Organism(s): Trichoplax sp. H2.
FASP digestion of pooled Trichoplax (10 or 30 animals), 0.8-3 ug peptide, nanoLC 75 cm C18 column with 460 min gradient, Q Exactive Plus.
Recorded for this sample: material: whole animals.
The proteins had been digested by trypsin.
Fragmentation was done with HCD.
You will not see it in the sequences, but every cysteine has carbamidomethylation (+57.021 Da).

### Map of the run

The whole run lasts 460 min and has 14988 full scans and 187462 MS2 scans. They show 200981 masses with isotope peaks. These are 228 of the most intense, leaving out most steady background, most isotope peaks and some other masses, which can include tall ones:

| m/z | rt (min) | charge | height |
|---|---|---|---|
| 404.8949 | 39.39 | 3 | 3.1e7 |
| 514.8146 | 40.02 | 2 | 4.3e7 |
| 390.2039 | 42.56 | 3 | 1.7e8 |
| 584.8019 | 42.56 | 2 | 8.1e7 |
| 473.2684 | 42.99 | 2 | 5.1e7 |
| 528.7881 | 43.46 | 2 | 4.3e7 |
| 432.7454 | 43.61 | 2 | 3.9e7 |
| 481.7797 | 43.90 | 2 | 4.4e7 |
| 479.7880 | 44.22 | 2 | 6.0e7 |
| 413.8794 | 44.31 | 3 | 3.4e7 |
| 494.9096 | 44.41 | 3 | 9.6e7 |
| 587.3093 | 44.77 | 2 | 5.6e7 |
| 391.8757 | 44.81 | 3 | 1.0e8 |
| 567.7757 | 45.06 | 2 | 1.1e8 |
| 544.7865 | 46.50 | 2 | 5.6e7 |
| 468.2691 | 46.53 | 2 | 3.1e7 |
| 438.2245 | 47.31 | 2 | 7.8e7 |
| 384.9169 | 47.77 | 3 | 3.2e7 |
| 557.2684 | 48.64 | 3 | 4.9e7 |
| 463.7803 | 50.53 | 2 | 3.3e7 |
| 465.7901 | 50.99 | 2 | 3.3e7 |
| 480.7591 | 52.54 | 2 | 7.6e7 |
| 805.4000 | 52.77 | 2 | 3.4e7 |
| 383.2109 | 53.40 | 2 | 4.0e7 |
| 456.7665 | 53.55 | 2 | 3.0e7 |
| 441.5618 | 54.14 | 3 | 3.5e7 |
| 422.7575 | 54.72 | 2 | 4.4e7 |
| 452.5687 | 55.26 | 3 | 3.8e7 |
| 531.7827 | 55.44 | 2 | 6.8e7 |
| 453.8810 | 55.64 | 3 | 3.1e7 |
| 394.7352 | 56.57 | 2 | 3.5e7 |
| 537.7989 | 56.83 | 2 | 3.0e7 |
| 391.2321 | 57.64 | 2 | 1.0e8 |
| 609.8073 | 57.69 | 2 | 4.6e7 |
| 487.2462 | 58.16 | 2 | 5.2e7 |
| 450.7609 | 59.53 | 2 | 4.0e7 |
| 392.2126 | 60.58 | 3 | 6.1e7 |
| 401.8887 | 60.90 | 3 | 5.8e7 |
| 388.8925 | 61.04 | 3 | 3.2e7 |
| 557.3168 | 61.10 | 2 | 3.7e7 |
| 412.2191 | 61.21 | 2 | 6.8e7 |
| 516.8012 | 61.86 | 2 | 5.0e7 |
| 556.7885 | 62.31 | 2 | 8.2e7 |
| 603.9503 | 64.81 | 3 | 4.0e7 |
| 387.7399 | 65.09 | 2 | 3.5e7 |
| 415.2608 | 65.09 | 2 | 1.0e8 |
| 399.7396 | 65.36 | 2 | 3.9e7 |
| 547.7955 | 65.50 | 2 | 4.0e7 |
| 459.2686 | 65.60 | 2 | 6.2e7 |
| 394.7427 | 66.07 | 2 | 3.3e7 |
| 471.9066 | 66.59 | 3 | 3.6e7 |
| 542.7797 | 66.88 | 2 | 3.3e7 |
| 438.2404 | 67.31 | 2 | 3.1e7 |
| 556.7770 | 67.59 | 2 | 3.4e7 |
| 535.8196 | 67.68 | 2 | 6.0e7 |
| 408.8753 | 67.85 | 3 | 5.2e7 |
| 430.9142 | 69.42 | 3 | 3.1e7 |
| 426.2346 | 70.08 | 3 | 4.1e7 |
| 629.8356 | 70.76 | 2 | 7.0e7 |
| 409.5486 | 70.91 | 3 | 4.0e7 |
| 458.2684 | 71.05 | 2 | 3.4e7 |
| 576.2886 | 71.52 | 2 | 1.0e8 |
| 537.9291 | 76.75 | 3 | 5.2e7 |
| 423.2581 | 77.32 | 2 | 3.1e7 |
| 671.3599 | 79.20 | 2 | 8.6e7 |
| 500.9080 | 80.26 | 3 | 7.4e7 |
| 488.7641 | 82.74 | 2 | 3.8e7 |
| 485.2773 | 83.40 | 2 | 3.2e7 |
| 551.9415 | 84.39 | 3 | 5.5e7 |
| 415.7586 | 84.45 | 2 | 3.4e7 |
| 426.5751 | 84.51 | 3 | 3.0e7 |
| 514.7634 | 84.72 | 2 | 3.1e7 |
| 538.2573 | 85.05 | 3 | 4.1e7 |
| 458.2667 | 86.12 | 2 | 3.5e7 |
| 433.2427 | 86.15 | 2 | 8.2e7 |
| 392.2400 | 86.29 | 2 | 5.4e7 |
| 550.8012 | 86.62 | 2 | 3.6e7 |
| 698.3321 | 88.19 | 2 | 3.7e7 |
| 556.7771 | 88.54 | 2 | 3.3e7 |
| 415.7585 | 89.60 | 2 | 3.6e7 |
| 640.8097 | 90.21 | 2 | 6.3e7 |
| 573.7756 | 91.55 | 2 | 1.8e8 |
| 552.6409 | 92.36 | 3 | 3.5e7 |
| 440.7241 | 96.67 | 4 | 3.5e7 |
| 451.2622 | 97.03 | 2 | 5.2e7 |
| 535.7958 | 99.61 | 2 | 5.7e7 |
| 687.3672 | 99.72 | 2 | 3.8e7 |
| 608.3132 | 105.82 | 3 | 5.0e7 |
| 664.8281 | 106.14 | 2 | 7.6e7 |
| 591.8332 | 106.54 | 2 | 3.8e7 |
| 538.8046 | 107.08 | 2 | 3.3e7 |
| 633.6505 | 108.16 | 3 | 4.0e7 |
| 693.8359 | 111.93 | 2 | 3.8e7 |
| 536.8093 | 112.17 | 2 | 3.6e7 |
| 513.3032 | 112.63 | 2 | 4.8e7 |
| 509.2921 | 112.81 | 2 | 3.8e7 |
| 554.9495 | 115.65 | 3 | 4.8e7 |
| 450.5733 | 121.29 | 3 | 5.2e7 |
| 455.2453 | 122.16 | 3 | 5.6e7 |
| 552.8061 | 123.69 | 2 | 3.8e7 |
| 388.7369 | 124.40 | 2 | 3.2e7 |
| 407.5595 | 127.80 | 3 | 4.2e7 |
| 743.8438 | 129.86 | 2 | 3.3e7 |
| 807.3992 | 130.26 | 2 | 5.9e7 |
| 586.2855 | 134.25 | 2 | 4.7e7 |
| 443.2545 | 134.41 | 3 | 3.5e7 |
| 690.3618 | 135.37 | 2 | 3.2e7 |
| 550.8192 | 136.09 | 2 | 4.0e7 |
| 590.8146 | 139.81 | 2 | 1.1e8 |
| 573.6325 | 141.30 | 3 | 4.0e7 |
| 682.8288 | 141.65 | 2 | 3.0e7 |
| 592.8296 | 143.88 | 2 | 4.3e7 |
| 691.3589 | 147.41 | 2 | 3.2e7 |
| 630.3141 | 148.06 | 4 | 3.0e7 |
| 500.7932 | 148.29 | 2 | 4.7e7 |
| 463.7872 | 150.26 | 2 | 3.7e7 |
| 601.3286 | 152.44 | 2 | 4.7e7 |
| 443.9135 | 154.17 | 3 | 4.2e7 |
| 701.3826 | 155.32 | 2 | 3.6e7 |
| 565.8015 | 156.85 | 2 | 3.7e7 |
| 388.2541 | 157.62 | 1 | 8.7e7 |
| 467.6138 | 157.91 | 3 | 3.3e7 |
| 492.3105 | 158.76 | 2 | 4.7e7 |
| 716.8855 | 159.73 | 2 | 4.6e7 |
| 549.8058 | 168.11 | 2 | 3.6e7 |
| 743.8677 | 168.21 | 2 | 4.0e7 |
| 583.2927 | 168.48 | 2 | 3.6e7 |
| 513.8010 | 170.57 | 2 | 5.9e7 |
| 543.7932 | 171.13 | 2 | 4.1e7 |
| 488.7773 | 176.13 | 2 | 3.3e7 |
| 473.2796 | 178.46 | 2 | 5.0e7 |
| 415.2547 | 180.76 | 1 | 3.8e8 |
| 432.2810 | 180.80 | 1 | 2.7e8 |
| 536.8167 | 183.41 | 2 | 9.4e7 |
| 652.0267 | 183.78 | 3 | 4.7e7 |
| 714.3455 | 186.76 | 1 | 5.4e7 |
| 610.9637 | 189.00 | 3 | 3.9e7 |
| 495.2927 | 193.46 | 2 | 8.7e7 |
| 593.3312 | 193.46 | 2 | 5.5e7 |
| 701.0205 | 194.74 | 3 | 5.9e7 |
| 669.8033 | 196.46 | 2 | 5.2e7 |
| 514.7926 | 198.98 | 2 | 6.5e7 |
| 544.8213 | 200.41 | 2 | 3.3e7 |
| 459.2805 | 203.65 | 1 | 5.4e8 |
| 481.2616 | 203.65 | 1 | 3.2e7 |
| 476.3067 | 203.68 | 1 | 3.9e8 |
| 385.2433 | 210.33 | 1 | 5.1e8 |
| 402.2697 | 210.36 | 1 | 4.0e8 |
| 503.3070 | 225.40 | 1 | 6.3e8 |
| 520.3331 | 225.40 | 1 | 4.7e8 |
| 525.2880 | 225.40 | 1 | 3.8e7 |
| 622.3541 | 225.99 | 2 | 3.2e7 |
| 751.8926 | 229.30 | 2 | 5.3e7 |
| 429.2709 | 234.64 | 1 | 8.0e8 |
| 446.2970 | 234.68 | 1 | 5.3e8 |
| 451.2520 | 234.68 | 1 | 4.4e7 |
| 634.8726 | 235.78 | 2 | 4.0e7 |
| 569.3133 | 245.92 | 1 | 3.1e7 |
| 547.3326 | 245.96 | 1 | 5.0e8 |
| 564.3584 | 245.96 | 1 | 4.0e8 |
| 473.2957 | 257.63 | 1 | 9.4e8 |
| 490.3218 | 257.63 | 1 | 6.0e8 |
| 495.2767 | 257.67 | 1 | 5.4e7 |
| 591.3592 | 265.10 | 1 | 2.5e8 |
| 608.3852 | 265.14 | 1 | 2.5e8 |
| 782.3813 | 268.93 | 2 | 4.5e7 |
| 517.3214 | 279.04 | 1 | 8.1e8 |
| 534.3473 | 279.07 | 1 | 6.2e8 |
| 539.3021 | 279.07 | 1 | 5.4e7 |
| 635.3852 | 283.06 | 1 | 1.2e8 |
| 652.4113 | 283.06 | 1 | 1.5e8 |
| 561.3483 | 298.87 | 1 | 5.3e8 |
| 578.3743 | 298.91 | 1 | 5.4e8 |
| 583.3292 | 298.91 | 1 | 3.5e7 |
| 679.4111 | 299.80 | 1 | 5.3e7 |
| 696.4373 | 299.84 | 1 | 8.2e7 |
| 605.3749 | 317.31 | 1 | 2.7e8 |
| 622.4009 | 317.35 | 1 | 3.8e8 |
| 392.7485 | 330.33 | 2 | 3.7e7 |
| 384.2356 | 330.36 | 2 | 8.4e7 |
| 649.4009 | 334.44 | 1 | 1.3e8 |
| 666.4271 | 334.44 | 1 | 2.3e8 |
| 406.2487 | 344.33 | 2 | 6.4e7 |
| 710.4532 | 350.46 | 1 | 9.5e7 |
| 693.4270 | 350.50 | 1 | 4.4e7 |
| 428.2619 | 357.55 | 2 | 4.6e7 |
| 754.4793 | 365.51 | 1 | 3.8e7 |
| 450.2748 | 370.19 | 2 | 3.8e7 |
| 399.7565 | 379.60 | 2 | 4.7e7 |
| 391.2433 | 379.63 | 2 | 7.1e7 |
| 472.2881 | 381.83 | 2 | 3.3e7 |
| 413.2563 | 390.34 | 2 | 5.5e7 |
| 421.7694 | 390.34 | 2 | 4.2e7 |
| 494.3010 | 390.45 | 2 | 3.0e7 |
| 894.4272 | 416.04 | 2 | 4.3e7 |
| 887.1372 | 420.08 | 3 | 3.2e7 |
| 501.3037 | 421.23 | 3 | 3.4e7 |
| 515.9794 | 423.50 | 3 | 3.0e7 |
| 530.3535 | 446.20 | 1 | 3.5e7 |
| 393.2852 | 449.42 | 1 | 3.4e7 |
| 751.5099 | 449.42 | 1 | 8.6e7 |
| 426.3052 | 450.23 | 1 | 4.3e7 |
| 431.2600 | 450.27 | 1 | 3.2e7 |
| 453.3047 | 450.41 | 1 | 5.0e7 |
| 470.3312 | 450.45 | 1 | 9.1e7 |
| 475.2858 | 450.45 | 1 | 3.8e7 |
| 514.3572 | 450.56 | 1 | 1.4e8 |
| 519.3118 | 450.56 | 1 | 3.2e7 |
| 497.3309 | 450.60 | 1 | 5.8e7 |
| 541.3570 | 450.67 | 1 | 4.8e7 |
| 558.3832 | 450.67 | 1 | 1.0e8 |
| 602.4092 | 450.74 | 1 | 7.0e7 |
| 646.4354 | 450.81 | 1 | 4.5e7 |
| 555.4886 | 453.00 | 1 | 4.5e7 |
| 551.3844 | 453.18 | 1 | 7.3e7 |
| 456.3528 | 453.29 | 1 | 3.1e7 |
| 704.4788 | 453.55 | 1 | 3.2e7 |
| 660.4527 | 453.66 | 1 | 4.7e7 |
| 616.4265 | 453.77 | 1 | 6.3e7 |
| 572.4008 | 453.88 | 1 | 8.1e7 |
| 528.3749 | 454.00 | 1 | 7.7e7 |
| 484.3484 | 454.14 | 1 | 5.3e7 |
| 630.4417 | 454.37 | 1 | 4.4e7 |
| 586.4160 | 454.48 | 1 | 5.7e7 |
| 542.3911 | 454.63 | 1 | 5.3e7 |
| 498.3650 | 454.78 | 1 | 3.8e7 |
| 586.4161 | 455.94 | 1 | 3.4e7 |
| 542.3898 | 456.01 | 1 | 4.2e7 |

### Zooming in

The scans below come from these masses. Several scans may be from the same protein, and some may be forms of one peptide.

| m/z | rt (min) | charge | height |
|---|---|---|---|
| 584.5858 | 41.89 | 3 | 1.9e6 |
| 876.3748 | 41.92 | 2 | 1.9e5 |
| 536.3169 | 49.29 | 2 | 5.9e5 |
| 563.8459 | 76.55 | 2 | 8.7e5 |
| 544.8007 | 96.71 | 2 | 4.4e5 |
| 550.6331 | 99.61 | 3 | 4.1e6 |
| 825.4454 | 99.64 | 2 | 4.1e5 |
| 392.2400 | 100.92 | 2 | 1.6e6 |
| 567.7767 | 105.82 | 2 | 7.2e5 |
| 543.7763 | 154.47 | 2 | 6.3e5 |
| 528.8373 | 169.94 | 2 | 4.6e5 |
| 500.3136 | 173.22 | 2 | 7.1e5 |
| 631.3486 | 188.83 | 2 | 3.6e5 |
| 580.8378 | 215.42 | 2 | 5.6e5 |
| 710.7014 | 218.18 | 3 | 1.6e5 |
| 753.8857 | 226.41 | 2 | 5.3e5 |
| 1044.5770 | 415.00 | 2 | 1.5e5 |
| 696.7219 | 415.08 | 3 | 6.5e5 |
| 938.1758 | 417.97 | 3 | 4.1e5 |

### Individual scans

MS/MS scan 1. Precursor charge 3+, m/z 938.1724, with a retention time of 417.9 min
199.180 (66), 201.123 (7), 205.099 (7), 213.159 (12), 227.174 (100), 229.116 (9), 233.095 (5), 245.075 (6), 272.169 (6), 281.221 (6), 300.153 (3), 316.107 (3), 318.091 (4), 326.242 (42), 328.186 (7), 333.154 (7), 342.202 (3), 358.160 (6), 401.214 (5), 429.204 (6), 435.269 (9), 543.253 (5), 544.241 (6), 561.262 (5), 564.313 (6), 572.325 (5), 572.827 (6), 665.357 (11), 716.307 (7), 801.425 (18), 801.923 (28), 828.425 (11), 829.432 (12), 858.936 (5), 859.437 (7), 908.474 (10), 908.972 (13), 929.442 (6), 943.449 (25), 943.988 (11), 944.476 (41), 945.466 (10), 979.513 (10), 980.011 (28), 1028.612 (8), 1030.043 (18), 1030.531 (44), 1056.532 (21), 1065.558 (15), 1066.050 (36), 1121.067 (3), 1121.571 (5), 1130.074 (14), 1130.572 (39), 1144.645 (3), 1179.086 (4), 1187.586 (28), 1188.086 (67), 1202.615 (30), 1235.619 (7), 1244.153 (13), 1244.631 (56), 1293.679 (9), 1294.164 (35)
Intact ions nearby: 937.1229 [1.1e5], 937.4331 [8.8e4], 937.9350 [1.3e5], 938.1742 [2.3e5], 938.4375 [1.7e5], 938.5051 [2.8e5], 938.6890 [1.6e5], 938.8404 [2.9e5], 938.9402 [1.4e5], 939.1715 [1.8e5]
ID: ILVLDEATAAVDLETDDLIQETIRR (prob. 99%)
Source protein: Uncharacterized protein (TRIADDRAFT_60846, B3S9B5, Trichoplax adhaerens)
Fragment assignments:
y(8): 1028.61
y(9) 2+: 572.33
y(13) 2+: 801.43
y(14) 2+: 858.94
y(15) 2+: 908.47
y(16) 2+: 943.99
y(17) 2+: 979.51
y(18) 2+: 1030.04
y(19) 2+: 1065.56
y(20) 2+: 1130.07
y(21) 2+: 1187.59
y(23) 2+: 1293.68
b(2): 227.17
b(3): 326.24
y(19)-H2O 2+: 1056.53
y(20)-H2O 2+: 1121.07
y(20)-NH3 2+: 1121.57
y(21)-NH3 2+: 1179.09
y(22)-NH3 2+: 1235.62
a(2): 199.18
int. VLD: 328.19
int. DLI: 342.20
int. LDE: 358.16
y(9) 2+ 13C: 572.83
y(13) 2+ 13C: 801.92
y(14) 2+ 13C: 859.44
y(15) 2+ 13C: 908.97
y(19) 2+ 13C: 1066.05
y(21) 2+ 13C: 1188.09

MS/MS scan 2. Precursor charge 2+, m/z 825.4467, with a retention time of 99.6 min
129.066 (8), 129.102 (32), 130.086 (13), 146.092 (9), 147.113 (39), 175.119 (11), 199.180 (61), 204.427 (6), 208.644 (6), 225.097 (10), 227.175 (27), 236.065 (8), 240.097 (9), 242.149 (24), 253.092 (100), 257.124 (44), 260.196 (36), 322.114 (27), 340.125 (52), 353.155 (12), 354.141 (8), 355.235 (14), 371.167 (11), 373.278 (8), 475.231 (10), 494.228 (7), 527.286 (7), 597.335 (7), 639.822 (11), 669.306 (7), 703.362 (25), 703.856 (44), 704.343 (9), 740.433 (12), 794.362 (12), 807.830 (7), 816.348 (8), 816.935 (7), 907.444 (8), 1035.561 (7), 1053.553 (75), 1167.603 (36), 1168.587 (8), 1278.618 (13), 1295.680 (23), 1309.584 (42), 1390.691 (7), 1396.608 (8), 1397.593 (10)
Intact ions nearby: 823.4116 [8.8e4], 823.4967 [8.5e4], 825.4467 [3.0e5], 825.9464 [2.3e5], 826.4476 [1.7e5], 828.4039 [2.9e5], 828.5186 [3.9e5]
ID: LLQQNPSEHTEIIK (prob. 99%)
Source protein: AP-3 complex subunit beta (TRIADDRAFT_30877, B3S805, Trichoplax adhaerens)
Fragment assignments:
y(1): 147.11
y(2): 260.20
y(3): 373.28
y(6): 740.43
y(9): 1053.55
y(9) 2+: 527.29
y(10): 1167.60
y(11): 1295.68
b(2): 227.18
b(3): 355.24
b(5): 597.34
b(12): 1390.69
y(1)-H2O: 129.10
y(1)-NH3: 130.09
y(9)-H2O: 1035.56
y(11)-NH3: 1278.62
y(11)-NH3 2+: 639.82
y(12)-H2O 2+: 703.36
y(12)-NH3 2+: 703.86
a(2): 199.18
p-NH3 2+: 816.94
int. LQ: 242.15
int. QQ: 257.12
int. SEH: 354.14
int. QQN: 371.17

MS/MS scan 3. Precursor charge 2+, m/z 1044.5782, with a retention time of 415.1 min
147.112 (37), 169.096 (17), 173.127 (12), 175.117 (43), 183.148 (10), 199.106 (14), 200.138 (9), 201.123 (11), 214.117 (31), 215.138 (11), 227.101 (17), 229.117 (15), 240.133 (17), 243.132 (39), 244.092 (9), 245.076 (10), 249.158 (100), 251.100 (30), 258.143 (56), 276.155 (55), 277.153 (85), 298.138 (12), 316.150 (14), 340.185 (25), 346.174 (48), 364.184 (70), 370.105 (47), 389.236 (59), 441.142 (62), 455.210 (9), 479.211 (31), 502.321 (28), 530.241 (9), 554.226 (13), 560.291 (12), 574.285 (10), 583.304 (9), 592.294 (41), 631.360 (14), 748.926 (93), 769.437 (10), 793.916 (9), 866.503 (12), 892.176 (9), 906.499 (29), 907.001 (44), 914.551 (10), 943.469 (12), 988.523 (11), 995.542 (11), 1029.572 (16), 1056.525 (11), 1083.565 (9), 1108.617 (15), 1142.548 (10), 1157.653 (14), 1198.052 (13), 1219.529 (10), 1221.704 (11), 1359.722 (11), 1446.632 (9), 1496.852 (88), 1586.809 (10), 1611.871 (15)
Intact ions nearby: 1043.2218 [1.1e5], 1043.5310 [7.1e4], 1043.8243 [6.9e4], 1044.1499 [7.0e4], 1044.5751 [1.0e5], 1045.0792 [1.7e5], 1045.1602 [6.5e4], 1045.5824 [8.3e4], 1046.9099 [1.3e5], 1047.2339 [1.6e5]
ID: IYSLDPELKDALVEIIEK (prob. 99%)
Source protein: AP-3 complex subunit beta (TRIADDRAFT_30877, B3S805, Trichoplax adhaerens)
Fragment assignments:
y(1): 147.11
y(2): 276.16
y(3): 389.24
y(4): 502.32
y(5): 631.36
y(8): 914.55
y(9): 1029.57
y(13): 1496.85
y(13) 2+: 748.93
y(14): 1611.87
y(16) 2+: 906.50
b(2): 277.15
b(3): 364.18
b(5): 592.29
b(14): 1586.81
b(14) 2+: 793.92
b(16) 2+: 907.00
y(2)-H2O: 258.14
b(3)-H2O: 346.17
b(5)-H2O: 574.29
a(2): 249.16
int. SL-CO: 173.13
int. PE-CO: 199.11
int. SL: 201.12
int. EL-CO: 215.14
int. PE: 227.10
int. LD: 229.12
int. EL: 243.13
int. YS: 251.10
int. SLD-H2O: 298.14
int. SLD: 316.15
int. PEL: 340.19
int. LDPE: 455.21
int. YSLD: 479.21
int. PELKD: 583.30

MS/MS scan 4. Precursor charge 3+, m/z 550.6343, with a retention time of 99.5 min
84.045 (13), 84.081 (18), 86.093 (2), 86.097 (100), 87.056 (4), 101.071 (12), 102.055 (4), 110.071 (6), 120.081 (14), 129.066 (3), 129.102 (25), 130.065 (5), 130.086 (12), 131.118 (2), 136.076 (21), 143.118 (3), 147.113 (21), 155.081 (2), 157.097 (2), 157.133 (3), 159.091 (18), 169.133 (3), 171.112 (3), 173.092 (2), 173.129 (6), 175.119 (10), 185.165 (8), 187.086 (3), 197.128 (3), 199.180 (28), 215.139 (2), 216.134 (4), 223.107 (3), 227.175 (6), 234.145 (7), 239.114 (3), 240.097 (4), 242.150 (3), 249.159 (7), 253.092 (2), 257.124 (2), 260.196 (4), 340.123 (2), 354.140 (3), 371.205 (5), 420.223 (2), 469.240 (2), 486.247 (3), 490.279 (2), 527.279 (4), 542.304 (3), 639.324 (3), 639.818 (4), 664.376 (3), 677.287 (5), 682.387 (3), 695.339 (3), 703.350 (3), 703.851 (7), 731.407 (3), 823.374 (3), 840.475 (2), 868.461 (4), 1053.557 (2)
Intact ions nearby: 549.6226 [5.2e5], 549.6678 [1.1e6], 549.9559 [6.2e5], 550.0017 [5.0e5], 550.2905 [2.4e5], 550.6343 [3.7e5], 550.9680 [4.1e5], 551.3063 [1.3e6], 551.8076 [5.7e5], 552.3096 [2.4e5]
Same neutral mass as scan 2, at another charge and at about the same time. Shared peaks include scan 2's b(2), y(1), y(2), y(9) and y(9) 2+.
ID: LLQQNPSEHTEIIK (prob. 90%)
Source protein: AP-3 complex subunit beta (TRIADDRAFT_30877, B3S805, Trichoplax adhaerens)
Fragment assignments:
y(1): 147.11
y(2): 260.20
y(9): 1053.56
y(9) 2+: 527.28
b(2): 227.18
y(1)-H2O: 129.10
y(1)-NH3: 130.09
y(11)-H2O 2+: 639.32
y(11)-NH3 2+: 639.82
y(12)-H2O 2+: 703.35
y(12)-NH3 2+: 703.85
a(2): 199.18
int. HT: 239.11
int. LQ: 242.15
int. QQ: 257.12
int. SEH: 354.14
E-H2O immonium: 84.05
K-NH3 immonium: 84.08
L/I immonium: 86.10
N immonium: 87.06
Q immonium: 101.07
E immonium: 102.06
H immonium: 110.07
Probably co-isolated: VRDPLTWSK, 2+, precursor 551.30. Ions: y(2) 234.15, b(3) 371.21, y(3) 420.22, b(6) 682.39, y(6) 731.41, b(7) 868.46

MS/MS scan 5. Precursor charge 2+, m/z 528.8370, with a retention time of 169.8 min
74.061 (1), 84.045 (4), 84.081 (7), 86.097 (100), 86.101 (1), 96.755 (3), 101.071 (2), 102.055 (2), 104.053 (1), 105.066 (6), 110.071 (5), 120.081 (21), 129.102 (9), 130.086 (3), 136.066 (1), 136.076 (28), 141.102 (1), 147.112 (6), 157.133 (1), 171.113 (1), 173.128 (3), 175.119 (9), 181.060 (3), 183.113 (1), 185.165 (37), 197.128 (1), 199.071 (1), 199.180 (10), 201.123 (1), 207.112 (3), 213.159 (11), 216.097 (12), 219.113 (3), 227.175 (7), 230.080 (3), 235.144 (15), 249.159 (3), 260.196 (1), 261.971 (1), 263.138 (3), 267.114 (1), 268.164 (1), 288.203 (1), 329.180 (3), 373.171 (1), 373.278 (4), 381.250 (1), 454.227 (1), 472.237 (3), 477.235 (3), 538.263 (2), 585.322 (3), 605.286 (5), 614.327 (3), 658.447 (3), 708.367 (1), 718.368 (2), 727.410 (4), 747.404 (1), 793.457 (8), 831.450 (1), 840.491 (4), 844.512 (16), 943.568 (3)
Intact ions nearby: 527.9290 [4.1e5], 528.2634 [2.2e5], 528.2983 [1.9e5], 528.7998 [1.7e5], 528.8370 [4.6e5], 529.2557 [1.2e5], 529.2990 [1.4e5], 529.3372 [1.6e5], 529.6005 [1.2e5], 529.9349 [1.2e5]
ID: IVGESVVIIK (prob. 99%)
Source protein: AP-3 complex subunit beta (TRIADDRAFT_30877, B3S805, Trichoplax adhaerens)
Fragment assignments:
y(1): 147.11
y(2): 260.20
y(3): 373.28
y(6): 658.45
y(8): 844.51
b(2): 213.16
b(6): 585.32
y(1)-H2O: 129.10
y(1)-NH3: 130.09
a(2): 185.17
int. II-CO: 199.18
int. II: 227.18
int. VGES: 373.17
E-H2O immonium: 84.05
K-NH3 immonium: 84.08
L/I immonium: 86.10
E immonium: 102.06

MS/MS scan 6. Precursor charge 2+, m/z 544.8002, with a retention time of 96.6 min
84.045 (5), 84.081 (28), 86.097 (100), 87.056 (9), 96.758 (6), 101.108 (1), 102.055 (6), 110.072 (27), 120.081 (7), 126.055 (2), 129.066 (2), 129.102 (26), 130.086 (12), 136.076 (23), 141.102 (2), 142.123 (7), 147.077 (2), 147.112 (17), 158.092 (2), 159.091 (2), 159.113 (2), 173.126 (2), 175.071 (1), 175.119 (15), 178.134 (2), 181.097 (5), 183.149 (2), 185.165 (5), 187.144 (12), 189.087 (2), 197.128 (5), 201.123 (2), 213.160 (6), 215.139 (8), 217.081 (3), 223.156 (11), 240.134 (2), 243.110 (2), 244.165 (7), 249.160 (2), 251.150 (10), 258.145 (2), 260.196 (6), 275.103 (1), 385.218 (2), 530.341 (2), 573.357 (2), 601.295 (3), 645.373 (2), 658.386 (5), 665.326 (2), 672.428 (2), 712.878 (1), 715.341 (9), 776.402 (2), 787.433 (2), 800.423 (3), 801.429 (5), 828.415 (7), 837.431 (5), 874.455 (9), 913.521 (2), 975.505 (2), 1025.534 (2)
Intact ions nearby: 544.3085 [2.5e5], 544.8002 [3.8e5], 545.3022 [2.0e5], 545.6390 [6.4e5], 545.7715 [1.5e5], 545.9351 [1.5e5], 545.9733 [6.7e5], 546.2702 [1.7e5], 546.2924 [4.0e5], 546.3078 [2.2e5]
ID: ITSEDGVIVR (prob. 80%)
Source protein: Uncharacterized protein (TRIADDRAFT_60846, B3S9B5, Trichoplax adhaerens), if the peptide is right
Fragment assignments:
y(1): 175.12
y(6): 658.39
y(7): 787.43
y(8): 874.46
y(9): 975.51
b(2): 215.14
y(1)-NH3: 158.09
y(7)-H2O 2+: 385.22
b(2)-H2O: 197.13
a(2): 187.14
E-H2O immonium: 84.05
L/I immonium: 86.10
E immonium: 102.06

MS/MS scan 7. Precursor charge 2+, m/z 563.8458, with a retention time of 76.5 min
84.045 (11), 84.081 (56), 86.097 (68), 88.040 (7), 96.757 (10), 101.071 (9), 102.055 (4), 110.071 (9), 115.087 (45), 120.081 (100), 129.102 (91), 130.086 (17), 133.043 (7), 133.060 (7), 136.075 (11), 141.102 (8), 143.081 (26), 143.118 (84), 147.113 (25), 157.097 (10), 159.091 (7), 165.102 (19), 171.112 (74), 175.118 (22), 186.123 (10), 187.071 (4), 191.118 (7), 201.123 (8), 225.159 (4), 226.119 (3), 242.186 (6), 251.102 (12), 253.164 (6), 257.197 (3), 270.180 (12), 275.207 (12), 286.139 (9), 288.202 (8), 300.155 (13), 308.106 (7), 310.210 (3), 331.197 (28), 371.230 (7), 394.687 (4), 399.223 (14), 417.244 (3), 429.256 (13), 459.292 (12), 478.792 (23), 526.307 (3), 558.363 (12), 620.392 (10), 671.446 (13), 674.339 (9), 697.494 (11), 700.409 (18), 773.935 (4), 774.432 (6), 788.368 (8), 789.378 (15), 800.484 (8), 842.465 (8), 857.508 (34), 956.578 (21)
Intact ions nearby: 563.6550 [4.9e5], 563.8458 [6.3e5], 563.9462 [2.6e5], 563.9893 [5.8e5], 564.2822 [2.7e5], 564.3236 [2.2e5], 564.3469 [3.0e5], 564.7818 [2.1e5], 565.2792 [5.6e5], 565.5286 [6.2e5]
ID: AVVGELVKPSK (prob. 99%)
Source protein: AP-3 complex subunit beta (TRIADDRAFT_30877, B3S805, Trichoplax adhaerens)
Fragment assignments:
y(1): 147.11
y(3): 331.20
y(4): 459.29
y(5): 558.36
y(6): 671.45
y(7): 800.48
y(8): 857.51
y(8) 2+: 429.26
y(9): 956.58
y(9) 2+: 478.79
b(2): 171.11
b(3): 270.18
y(1)-H2O: 129.10
y(1)-NH3: 130.09
a(2): 143.12
a(3): 242.19
int. VGE: 286.14
int. GEL: 300.16
int. VGEL: 399.22
E-H2O immonium: 84.05
K-NH3 immonium: 84.08
L/I immonium: 86.10
E immonium: 102.06

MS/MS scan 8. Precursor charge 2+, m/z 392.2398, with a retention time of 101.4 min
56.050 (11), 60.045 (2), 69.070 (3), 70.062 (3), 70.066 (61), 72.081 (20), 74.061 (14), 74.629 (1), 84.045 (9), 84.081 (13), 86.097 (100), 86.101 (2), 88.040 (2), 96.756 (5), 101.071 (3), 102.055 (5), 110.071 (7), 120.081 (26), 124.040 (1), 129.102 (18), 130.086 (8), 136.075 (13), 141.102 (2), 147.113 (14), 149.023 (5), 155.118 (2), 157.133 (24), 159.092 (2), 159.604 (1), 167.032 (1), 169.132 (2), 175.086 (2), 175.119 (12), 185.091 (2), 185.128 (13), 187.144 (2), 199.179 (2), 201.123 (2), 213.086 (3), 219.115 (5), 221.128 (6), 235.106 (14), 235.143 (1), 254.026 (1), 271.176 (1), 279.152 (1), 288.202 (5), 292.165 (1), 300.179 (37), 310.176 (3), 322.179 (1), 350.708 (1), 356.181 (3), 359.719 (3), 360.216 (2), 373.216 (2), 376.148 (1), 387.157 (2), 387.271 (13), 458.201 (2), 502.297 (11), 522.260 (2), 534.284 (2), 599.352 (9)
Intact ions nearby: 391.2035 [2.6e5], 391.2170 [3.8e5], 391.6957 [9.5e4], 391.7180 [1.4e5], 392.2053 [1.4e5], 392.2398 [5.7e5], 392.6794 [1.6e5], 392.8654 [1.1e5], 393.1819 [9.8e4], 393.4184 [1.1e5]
ID: IAPDVLR (prob. 98%)
Source protein: AP-3 complex subunit beta (TRIADDRAFT_30877, B3S805, Trichoplax adhaerens)
Fragment assignments:
y(1): 175.12
y(2): 288.20
y(3): 387.27
y(4): 502.30
y(5): 599.35
y(5) 2+: 300.18
b(2): 185.13
y(2)-NH3: 271.18
a(2): 157.13
int. PD-CO: 185.09
int. PD: 213.09
P immonium: 70.07
V immonium: 72.08
L/I immonium: 86.10
D immonium: 88.04

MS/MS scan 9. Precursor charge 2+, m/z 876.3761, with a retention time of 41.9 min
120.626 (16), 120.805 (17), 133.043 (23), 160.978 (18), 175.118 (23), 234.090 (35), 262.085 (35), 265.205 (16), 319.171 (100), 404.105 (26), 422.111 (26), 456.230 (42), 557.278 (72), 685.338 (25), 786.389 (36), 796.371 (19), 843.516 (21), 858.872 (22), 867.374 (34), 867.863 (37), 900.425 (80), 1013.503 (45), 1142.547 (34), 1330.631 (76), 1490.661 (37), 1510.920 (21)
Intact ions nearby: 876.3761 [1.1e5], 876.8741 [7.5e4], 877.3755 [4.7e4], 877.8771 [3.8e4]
ID: CTCSTELNTQTHGSR (prob. 99%)
Source protein: Cytochrome P450 (TRIADDRAFT_29701, B3S5F2, Trichoplax adhaerens)
Fragment assignments:
y(1): 175.12
y(3): 319.17
y(4): 456.23
y(5): 557.28
y(6): 685.34
y(7): 786.39
y(8): 900.43
y(9): 1013.50
y(10): 1142.55
y(12): 1330.63
y(13): 1490.66
b(2): 262.09
b(3): 422.11
b(3)-H2O: 404.11
a(1): 133.04
a(2): 234.09
p-H2O 2+: 867.37
p-NH3 2+: 867.86

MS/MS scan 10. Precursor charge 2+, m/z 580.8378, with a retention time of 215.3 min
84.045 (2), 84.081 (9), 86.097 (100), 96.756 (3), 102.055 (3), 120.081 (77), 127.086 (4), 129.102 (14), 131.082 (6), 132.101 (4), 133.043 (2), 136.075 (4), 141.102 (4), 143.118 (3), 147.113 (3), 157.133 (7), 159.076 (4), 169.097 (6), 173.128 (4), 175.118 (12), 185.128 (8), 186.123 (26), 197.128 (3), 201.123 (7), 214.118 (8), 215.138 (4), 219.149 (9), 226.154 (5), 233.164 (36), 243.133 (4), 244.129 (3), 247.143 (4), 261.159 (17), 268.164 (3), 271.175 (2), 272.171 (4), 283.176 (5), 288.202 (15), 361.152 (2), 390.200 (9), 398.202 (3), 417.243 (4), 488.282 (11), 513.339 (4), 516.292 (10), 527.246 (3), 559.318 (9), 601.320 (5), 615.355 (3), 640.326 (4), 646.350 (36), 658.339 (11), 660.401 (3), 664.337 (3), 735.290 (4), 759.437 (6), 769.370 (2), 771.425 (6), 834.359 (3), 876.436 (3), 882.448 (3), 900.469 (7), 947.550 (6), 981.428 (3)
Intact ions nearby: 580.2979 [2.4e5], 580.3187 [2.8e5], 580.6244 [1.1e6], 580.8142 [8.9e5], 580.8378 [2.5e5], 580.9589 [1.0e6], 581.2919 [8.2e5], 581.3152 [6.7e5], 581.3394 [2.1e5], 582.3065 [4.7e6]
ID: NVSSLFPAVVK (prob. 90%)
Source protein: AP-3 complex subunit beta (TRIADDRAFT_30877, B3S805, Trichoplax adhaerens)
Fragment assignments:
y(1): 147.11
y(5): 513.34
y(6): 660.40
y(9): 947.55
b(2): 214.12
y(1)-H2O: 129.10
a(2): 186.12
int. PAV: 268.16
K-NH3 immonium: 84.08
L/I immonium: 86.10
F immonium: 120.08

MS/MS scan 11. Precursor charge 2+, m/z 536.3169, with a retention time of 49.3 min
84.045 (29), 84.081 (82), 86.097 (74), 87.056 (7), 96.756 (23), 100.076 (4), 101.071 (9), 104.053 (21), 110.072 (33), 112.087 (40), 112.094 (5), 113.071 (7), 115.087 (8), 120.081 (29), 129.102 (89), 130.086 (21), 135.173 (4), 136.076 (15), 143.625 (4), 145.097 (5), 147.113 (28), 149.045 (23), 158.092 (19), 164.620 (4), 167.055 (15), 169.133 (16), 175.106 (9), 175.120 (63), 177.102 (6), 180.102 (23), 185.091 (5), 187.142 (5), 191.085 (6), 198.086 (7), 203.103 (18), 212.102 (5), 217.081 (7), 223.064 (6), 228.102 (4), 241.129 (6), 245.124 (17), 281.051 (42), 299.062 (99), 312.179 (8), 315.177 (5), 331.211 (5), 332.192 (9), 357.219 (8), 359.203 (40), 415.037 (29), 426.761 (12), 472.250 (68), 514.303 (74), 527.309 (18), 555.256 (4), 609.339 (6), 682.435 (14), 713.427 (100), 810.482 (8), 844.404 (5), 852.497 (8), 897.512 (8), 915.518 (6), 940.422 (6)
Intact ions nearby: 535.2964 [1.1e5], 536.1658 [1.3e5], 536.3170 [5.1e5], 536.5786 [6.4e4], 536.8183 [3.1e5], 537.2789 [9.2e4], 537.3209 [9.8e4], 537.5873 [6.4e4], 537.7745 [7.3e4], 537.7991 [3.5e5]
ID: TTRPLLQSR (prob. 98%)
Source protein: AP-3 complex subunit beta (TRIADDRAFT_30877, B3S805, Trichoplax adhaerens)
Fragment assignments:
y(1): 175.12
y(6): 713.43
y(6) 2+: 357.22
b(2): 203.10
b(3): 359.20
b(7): 810.48
b(8): 897.51
y(1)-NH3: 158.09
y(2)-NH3: 245.12
y(7)-NH3: 852.50
y(7)-NH3 2+: 426.76
b(2)-H2O: 185.09
a(2): 175.11
a(3): 331.21
p-H2O 2+: 527.31
Q-NH3 immonium: 84.05
L/I immonium: 86.10
Q immonium: 101.07
R-NH3 immonium: 112.09

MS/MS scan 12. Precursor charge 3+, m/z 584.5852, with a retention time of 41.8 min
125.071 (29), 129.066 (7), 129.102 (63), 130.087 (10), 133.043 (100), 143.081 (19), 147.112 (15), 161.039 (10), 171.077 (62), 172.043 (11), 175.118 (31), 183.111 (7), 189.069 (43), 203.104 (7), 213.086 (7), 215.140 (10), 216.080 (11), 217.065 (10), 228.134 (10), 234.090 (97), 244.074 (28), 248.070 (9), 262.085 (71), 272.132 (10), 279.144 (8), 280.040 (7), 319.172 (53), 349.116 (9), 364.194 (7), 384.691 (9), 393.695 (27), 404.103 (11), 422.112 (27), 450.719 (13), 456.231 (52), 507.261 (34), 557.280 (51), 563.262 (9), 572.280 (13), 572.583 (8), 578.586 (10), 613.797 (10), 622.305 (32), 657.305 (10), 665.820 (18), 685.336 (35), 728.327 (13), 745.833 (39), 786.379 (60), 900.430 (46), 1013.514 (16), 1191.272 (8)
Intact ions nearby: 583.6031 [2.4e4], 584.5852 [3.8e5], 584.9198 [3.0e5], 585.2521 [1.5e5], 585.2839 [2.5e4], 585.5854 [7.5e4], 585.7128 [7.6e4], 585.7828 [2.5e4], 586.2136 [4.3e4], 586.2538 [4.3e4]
The same neutral mass as scan 9, at another charge and at about the same time. Recurring here: that scan's y(1), y(3), y(4), y(5), y(6), y(7), y(8) and y(9).
ID: CTCSTELNTQTHGSR (prob. 99%)
Source protein: Cytochrome P450 (TRIADDRAFT_29701, B3S5F2, Trichoplax adhaerens)
Fragment assignments:
y(1): 175.12
y(3): 319.17
y(4): 456.23
y(5): 557.28
y(5) 2+: 279.14
y(6): 685.34
y(7): 786.38
y(7) 2+: 393.70
y(8): 900.43
y(8) 2+: 450.72
y(9): 1013.51
y(9) 2+: 507.26
y(11) 2+: 622.31
y(12) 2+: 665.82
y(13) 2+: 745.83
b(2): 262.09
b(3): 422.11
y(7)-H2O 2+: 384.69
y(10)-NH3 2+: 563.26
y(11)-NH3 2+: 613.80
y(12)-NH3 2+: 657.31
b(2)-H2O: 244.07
b(3)-H2O: 404.10
a(1): 133.04
a(2): 234.09
p-H2O 3+: 578.59
int. LN: 228.13
int. CS: 248.07
int. TCS: 349.12

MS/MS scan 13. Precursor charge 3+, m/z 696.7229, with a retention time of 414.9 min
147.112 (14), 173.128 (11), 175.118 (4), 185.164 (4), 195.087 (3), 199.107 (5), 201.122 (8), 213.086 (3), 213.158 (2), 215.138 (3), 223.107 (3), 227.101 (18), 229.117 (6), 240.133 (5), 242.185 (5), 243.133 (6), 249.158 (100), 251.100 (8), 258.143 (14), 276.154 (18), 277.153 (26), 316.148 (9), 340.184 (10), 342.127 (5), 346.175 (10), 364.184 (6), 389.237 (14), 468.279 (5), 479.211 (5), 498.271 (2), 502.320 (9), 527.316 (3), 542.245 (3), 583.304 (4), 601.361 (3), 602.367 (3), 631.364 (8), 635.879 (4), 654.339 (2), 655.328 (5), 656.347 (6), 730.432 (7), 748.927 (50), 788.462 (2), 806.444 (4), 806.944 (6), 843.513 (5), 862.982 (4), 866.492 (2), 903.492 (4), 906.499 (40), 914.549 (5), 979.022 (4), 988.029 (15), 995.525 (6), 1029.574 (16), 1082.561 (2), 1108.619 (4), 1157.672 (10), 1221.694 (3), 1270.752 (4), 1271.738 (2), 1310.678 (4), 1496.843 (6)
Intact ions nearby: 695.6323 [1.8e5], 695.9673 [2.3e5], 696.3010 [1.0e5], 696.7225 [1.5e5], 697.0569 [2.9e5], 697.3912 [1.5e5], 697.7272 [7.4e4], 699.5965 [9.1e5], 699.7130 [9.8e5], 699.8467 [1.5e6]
Same neutral mass as scan 3, in a different charge state and at about the same time. Shared peaks include that scan's y(3), y(4), y(5), y(8), y(9), y(13), y(13) 2+ and y(16) 2+.
ID: IYSLDPELKDALVEIIEK (prob. 99%)
Source protein: AP-3 complex subunit beta (TRIADDRAFT_30877, B3S805, Trichoplax adhaerens)
Fragment assignments:
y(1): 147.11
y(2): 276.15
y(3): 389.24
y(4): 502.32
y(5): 631.36
y(6): 730.43
y(7): 843.51
y(8): 914.55
y(9): 1029.57
y(10): 1157.67
y(11): 1270.75
y(11) 2+: 635.88
y(13): 1496.84
y(13) 2+: 748.93
y(14) 2+: 806.44
y(15) 2+: 862.98
y(16) 2+: 906.50
y(17) 2+: 988.03
b(2): 277.15
b(3): 364.18
y(2)-H2O: 258.14
y(17)-H2O 2+: 979.02
b(3)-H2O: 346.18
a(2): 249.16
int. SL-CO: 173.13
int. LV-CO: 185.16
int. PE-CO: 199.11
int. SL: 201.12
int. DP: 213.09
int. LV: 213.16
int. EL-CO: 215.14
int. YS-CO: 223.11
int. PE: 227.10
int. LD: 229.12
int. LK: 242.19
int. EL: 243.13
int. YS: 251.10
int. SLD: 316.15
int. PEL: 340.18
int. DPE: 342.13
int. PELK: 468.28
int. YSLD: 479.21
int. PELKD: 583.30
int. PELKDA: 654.34
y(14) 2+ 13C: 806.94

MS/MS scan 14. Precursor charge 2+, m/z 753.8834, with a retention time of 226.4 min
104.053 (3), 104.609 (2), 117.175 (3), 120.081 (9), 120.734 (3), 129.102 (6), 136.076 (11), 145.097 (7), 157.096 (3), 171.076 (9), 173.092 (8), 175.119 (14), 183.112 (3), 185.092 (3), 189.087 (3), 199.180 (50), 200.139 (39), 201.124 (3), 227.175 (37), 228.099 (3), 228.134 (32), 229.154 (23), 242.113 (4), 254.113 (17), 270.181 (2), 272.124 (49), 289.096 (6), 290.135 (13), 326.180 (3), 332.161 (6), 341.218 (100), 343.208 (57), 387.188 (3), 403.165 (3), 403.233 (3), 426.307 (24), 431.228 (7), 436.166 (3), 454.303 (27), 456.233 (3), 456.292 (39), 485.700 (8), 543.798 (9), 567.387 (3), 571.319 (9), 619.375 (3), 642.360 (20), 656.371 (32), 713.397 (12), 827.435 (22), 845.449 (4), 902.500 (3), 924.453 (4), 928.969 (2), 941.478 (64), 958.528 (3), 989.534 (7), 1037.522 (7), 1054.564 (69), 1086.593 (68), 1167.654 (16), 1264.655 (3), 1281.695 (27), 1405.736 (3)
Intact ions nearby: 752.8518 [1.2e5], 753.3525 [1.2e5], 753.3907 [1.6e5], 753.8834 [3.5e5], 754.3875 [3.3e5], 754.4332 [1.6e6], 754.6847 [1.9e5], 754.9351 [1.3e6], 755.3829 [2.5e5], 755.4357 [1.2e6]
ID: STTMPSFVPSSLPR (prob. 99%)
Source protein: AP-3 complex subunit beta (TRIADDRAFT_30877, B3S805, Trichoplax adhaerens)
Fragment assignments:
y(1): 175.12
y(6): 656.37
y(8): 902.50
y(9): 989.53
y(10): 1086.59
y(10) 2+: 543.80
b(2): 189.09
b(3): 290.14
b(2)-H2O: 171.08
b(3)-H2O: 272.12
b(4)-H2O: 403.17
int. PSF: 332.16
int. PSFV: 431.23
M immonium: 104.05
F immonium: 120.08
Probably co-isolated: LINIINNAADIPAR, 2+, precursor 754.43. Ions: b(2) 227.18, b(3) 341.22, y(3) 343.21, b(4) 454.30, y(4) 456.29, b(5) 567.39, y(5) 571.32, y(6) 642.36, y(7) 713.40, y(8) 827.44, y(9) 941.48, y(10) 1054.56, y(11) 1167.65, y(12) 1281.70

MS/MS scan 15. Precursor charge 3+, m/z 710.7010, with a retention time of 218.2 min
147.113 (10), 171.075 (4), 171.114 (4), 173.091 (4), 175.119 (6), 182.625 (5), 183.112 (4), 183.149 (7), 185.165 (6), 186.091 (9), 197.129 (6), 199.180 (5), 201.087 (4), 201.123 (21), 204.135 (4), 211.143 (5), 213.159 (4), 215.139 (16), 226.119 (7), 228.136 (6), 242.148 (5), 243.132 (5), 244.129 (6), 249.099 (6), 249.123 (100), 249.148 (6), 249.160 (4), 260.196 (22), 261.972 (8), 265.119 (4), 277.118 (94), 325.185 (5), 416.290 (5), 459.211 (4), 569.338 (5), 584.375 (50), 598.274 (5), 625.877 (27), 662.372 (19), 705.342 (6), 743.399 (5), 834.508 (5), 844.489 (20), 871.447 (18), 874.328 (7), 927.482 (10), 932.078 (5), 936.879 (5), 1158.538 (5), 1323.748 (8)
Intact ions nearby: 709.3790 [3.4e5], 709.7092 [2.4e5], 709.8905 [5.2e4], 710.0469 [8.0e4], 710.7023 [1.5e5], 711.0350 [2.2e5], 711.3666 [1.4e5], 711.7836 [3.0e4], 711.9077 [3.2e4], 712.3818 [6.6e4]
ID: FELSTDNPTYQHIPAGVLK (prob. 90%)
Source protein: Cytochrome P450 (TRIADDRAFT_29701, B3S5F2, Trichoplax adhaerens)
Fragment assignments:
y(1): 147.11
y(2): 260.20
y(4): 416.29
y(6): 584.38
y(8): 834.51
y(12): 1323.75
y(12) 2+: 662.37
y(17) 2+: 927.48
b(2): 277.12
a(2): 249.12
int. LS-H2O: 183.11
int. IP-CO: 183.15
int. VL-CO: 185.17
int. LS: 201.12
int. IP: 211.14
int. VL: 213.16
int. EL-CO: 215.14
int. PAG: 226.12
int. AGV: 228.14
int. EL: 243.13
int. TY: 265.12
int. PAGV: 325.19

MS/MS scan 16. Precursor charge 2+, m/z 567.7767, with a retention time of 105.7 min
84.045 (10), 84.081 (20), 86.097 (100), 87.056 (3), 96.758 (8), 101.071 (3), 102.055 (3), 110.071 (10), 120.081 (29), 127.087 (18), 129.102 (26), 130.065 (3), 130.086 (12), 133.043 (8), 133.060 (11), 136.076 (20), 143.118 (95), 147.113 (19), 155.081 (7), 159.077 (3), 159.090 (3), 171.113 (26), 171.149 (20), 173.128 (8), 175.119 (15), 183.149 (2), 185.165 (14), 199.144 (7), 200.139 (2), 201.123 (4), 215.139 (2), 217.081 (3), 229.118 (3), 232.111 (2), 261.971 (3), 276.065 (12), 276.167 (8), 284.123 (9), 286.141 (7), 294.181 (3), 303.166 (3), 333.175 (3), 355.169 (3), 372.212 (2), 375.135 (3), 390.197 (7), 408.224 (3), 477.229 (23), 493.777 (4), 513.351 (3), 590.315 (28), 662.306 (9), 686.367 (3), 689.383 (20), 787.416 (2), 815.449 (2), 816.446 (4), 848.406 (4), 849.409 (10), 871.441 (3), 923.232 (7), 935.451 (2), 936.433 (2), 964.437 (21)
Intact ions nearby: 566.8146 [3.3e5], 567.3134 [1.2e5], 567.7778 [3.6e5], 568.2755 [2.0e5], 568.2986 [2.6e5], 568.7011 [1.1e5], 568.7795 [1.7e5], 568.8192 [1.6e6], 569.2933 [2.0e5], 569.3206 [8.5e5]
ID: GIDCVISGGEK (prob. 99%)
Source protein: Uncharacterized protein (TRIADDRAFT_60846, B3S9B5, Trichoplax adhaerens)
Fragment assignments:
y(1): 147.11
y(3): 333.18
y(4): 390.20
y(5): 477.23
y(6): 590.32
y(7): 689.38
y(8): 849.41
y(9): 964.44
b(2): 171.11
b(3): 286.14
y(1)-H2O: 129.10
y(1)-NH3: 130.09
a(2): 143.12
int. IS-CO: 173.13
int. IS: 201.12
int. ID: 229.12
int. DC: 276.07
int. DCV: 375.14
E-H2O immonium: 84.05
K-NH3 immonium: 84.08
L/I immonium: 86.10
E immonium: 102.06
C(cam) immonium: 133.04

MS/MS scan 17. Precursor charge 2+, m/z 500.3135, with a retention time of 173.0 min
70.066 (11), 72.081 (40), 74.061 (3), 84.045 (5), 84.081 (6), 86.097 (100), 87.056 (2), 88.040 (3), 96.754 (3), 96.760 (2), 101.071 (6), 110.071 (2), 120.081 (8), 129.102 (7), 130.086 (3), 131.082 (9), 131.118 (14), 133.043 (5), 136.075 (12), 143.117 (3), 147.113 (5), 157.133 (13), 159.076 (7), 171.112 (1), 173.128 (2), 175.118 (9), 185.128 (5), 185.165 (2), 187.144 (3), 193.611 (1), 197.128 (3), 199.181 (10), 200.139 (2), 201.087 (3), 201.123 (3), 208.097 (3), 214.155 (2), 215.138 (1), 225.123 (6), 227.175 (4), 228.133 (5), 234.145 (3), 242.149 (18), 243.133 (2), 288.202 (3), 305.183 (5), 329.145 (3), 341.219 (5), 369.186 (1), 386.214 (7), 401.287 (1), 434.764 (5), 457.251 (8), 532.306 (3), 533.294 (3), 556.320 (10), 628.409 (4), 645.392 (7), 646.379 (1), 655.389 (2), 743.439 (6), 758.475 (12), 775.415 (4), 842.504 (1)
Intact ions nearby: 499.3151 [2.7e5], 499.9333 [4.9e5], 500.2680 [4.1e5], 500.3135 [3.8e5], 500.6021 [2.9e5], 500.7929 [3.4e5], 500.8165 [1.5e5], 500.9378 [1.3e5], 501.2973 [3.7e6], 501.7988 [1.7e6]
ID: LQIINLASK (prob. 99%)
Source protein: AP-3 complex subunit beta (TRIADDRAFT_30877, B3S805, Trichoplax adhaerens)
Fragment assignments:
y(1): 147.11
y(2): 234.15
y(3): 305.18
y(5): 532.31
y(6): 645.39
y(7): 758.48
b(2): 242.15
y(1)-H2O: 129.10
y(1)-NH3: 130.09
y(4)-NH3 2+: 201.12
y(8)-H2O 2+: 434.76
b(2)-NH3: 225.12
a(2): 214.16
int. IIN: 341.22
Q-NH3 immonium: 84.05
K-NH3 immonium: 84.08
L/I immonium: 86.10
N immonium: 87.06
Q immonium: 101.07

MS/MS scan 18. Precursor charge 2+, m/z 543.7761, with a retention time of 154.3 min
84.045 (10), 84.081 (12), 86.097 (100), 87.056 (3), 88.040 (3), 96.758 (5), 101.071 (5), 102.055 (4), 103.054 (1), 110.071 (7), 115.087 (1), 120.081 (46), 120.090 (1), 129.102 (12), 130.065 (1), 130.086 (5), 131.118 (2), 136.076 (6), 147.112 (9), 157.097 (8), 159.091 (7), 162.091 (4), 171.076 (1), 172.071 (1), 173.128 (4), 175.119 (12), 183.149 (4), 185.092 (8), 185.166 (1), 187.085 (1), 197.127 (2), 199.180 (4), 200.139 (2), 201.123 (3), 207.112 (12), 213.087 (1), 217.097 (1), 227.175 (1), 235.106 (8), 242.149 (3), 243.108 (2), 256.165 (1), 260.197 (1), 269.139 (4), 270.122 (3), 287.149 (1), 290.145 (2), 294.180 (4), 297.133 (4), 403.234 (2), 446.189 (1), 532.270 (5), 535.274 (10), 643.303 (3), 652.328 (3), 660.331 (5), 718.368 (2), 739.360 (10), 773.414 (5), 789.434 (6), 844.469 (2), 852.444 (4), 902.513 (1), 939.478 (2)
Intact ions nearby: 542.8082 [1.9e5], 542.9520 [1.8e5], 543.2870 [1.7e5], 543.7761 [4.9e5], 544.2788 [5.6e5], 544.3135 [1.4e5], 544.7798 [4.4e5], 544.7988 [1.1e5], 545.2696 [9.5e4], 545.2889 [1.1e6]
ID: FSISTQEFK (prob. 99%)
Source protein: AP-3 complex subunit beta (TRIADDRAFT_30877, B3S805, Trichoplax adhaerens)
Fragment assignments:
y(1): 147.11
y(2): 294.18
y(5): 652.33
y(6): 739.36
y(7): 852.44
y(8): 939.48
b(2): 235.11
y(1)-H2O: 129.10
y(1)-NH3: 130.09
b(2)-H2O: 217.10
a(2): 207.11
int. SI-CO: 173.13
int. SI: 201.12
int. STQE: 446.19
E-H2O immonium: 84.05
K-NH3 immonium: 84.08
L/I immonium: 86.10
Q immonium: 101.07
E immonium: 102.06
F immonium: 120.08

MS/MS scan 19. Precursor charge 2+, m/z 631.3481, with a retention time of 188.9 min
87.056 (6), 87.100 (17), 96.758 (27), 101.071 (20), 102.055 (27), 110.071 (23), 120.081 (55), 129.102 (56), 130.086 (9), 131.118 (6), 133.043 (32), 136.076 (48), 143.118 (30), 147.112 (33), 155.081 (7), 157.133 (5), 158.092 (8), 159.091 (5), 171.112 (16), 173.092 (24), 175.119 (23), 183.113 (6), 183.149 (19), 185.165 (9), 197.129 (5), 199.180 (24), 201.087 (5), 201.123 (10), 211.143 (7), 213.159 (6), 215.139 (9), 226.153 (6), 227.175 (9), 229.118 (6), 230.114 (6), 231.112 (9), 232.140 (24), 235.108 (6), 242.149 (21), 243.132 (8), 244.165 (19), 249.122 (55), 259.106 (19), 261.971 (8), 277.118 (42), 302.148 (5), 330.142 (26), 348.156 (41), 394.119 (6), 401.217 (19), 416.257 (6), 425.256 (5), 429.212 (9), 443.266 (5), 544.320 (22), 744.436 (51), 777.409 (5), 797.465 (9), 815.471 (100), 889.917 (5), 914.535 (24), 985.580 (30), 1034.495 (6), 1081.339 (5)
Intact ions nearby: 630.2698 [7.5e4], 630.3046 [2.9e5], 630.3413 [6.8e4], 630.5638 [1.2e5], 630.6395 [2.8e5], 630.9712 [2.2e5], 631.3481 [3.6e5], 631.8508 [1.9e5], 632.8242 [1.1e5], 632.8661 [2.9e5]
ID: EFAVATVQAIGR (prob. 99%)
Source protein: AP-3 complex subunit beta (TRIADDRAFT_30877, B3S805, Trichoplax adhaerens)
Fragment assignments:
y(1): 175.12
y(2): 232.14
y(4): 416.26
y(5): 544.32
y(7): 744.44
y(8): 815.47
y(9): 914.54
y(10): 985.58
b(2): 277.12
b(3): 348.16
y(1)-NH3: 158.09
y(8)-H2O: 797.47
b(2)-H2O: 259.11
b(3)-H2O: 330.14
b(4)-H2O: 429.21
a(1): 102.06
a(2): 249.12
int. AV-CO: 143.12
int. AT-H2O: 155.08
int. AV: 171.11
int. AT: 173.09
int. TV-H2O: 183.11
int. TV: 201.12
int. AVA: 242.15
Q immonium: 101.07
F immonium: 120.08

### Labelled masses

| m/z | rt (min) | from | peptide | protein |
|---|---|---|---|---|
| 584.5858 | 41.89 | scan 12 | CTCSTELNTQTHGSR | Cytochrome P450 (B3S5F2) |
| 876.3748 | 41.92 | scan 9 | CTCSTELNTQTHGSR | Cytochrome P450 (B3S5F2) |
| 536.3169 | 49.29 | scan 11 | TTRPLLQSR | AP-3 complex subunit beta (B3S805) |
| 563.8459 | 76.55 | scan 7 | AVVGELVKPSK | AP-3 complex subunit beta (B3S805) |
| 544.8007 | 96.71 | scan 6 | ITSEDGVIVR (uncertain) | Uncharacterized protein (B3S9B5), if the peptide is right |
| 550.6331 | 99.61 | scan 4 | LLQQNPSEHTEIIK | AP-3 complex subunit beta (B3S805) |
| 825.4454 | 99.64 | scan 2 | LLQQNPSEHTEIIK | AP-3 complex subunit beta (B3S805) |
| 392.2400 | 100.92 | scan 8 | IAPDVLR | AP-3 complex subunit beta (B3S805) |
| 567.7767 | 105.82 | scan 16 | GIDCVISGGEK | Uncharacterized protein (B3S9B5) |
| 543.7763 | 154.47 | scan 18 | FSISTQEFK | AP-3 complex subunit beta (B3S805) |
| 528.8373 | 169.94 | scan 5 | IVGESVVIIK | AP-3 complex subunit beta (B3S805) |
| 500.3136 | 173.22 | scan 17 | LQIINLASK | AP-3 complex subunit beta (B3S805) |
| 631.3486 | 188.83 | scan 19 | EFAVATVQAIGR | AP-3 complex subunit beta (B3S805) |
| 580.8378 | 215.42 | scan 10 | NVSSLFPAVVK | AP-3 complex subunit beta (B3S805) |
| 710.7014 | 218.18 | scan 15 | FELSTDNPTYQHIPAGVLK | Cytochrome P450 (B3S5F2) |
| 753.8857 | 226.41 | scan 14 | STTMPSFVPSSLPR | AP-3 complex subunit beta (B3S805) |
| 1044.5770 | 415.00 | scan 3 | IYSLDPELKDALVEIIEK | AP-3 complex subunit beta (B3S805) |
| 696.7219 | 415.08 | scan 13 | IYSLDPELKDALVEIIEK | AP-3 complex subunit beta (B3S805) |
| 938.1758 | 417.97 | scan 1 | ILVLDEATAAVDLETDDLIQETIRR | Uncharacterized protein (B3S9B5) |

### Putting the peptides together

- Scans 1 and 16: 2 peptides of Uncharacterized protein (TRIADDRAFT_60846, B3S9B5, Trichoplax adhaerens). These scans cover residues 1122-1132 and 1260-1284 of its 1342 residues. Scan 6 may belong here too.
- Scans 2, 3, 4, 5, 7, 8, 10, 11, 13, 14, 17, 18 and 19: 11 peptides of AP-3 complex subunit beta (TRIADDRAFT_30877, B3S805, Trichoplax adhaerens). These scans cover residues 48-58, 150-167, 282-290, 398-409, 436-445, 447-460, 492-498, 513-521, 779-792, 886-894 and 901-911 of its 1020 residues.
- Scans 9, 12 and 15: 2 peptides of Cytochrome P450 (TRIADDRAFT_29701, B3S5F2, Trichoplax adhaerens). These scans cover residues 185-199 and 461-479 of its 492 residues.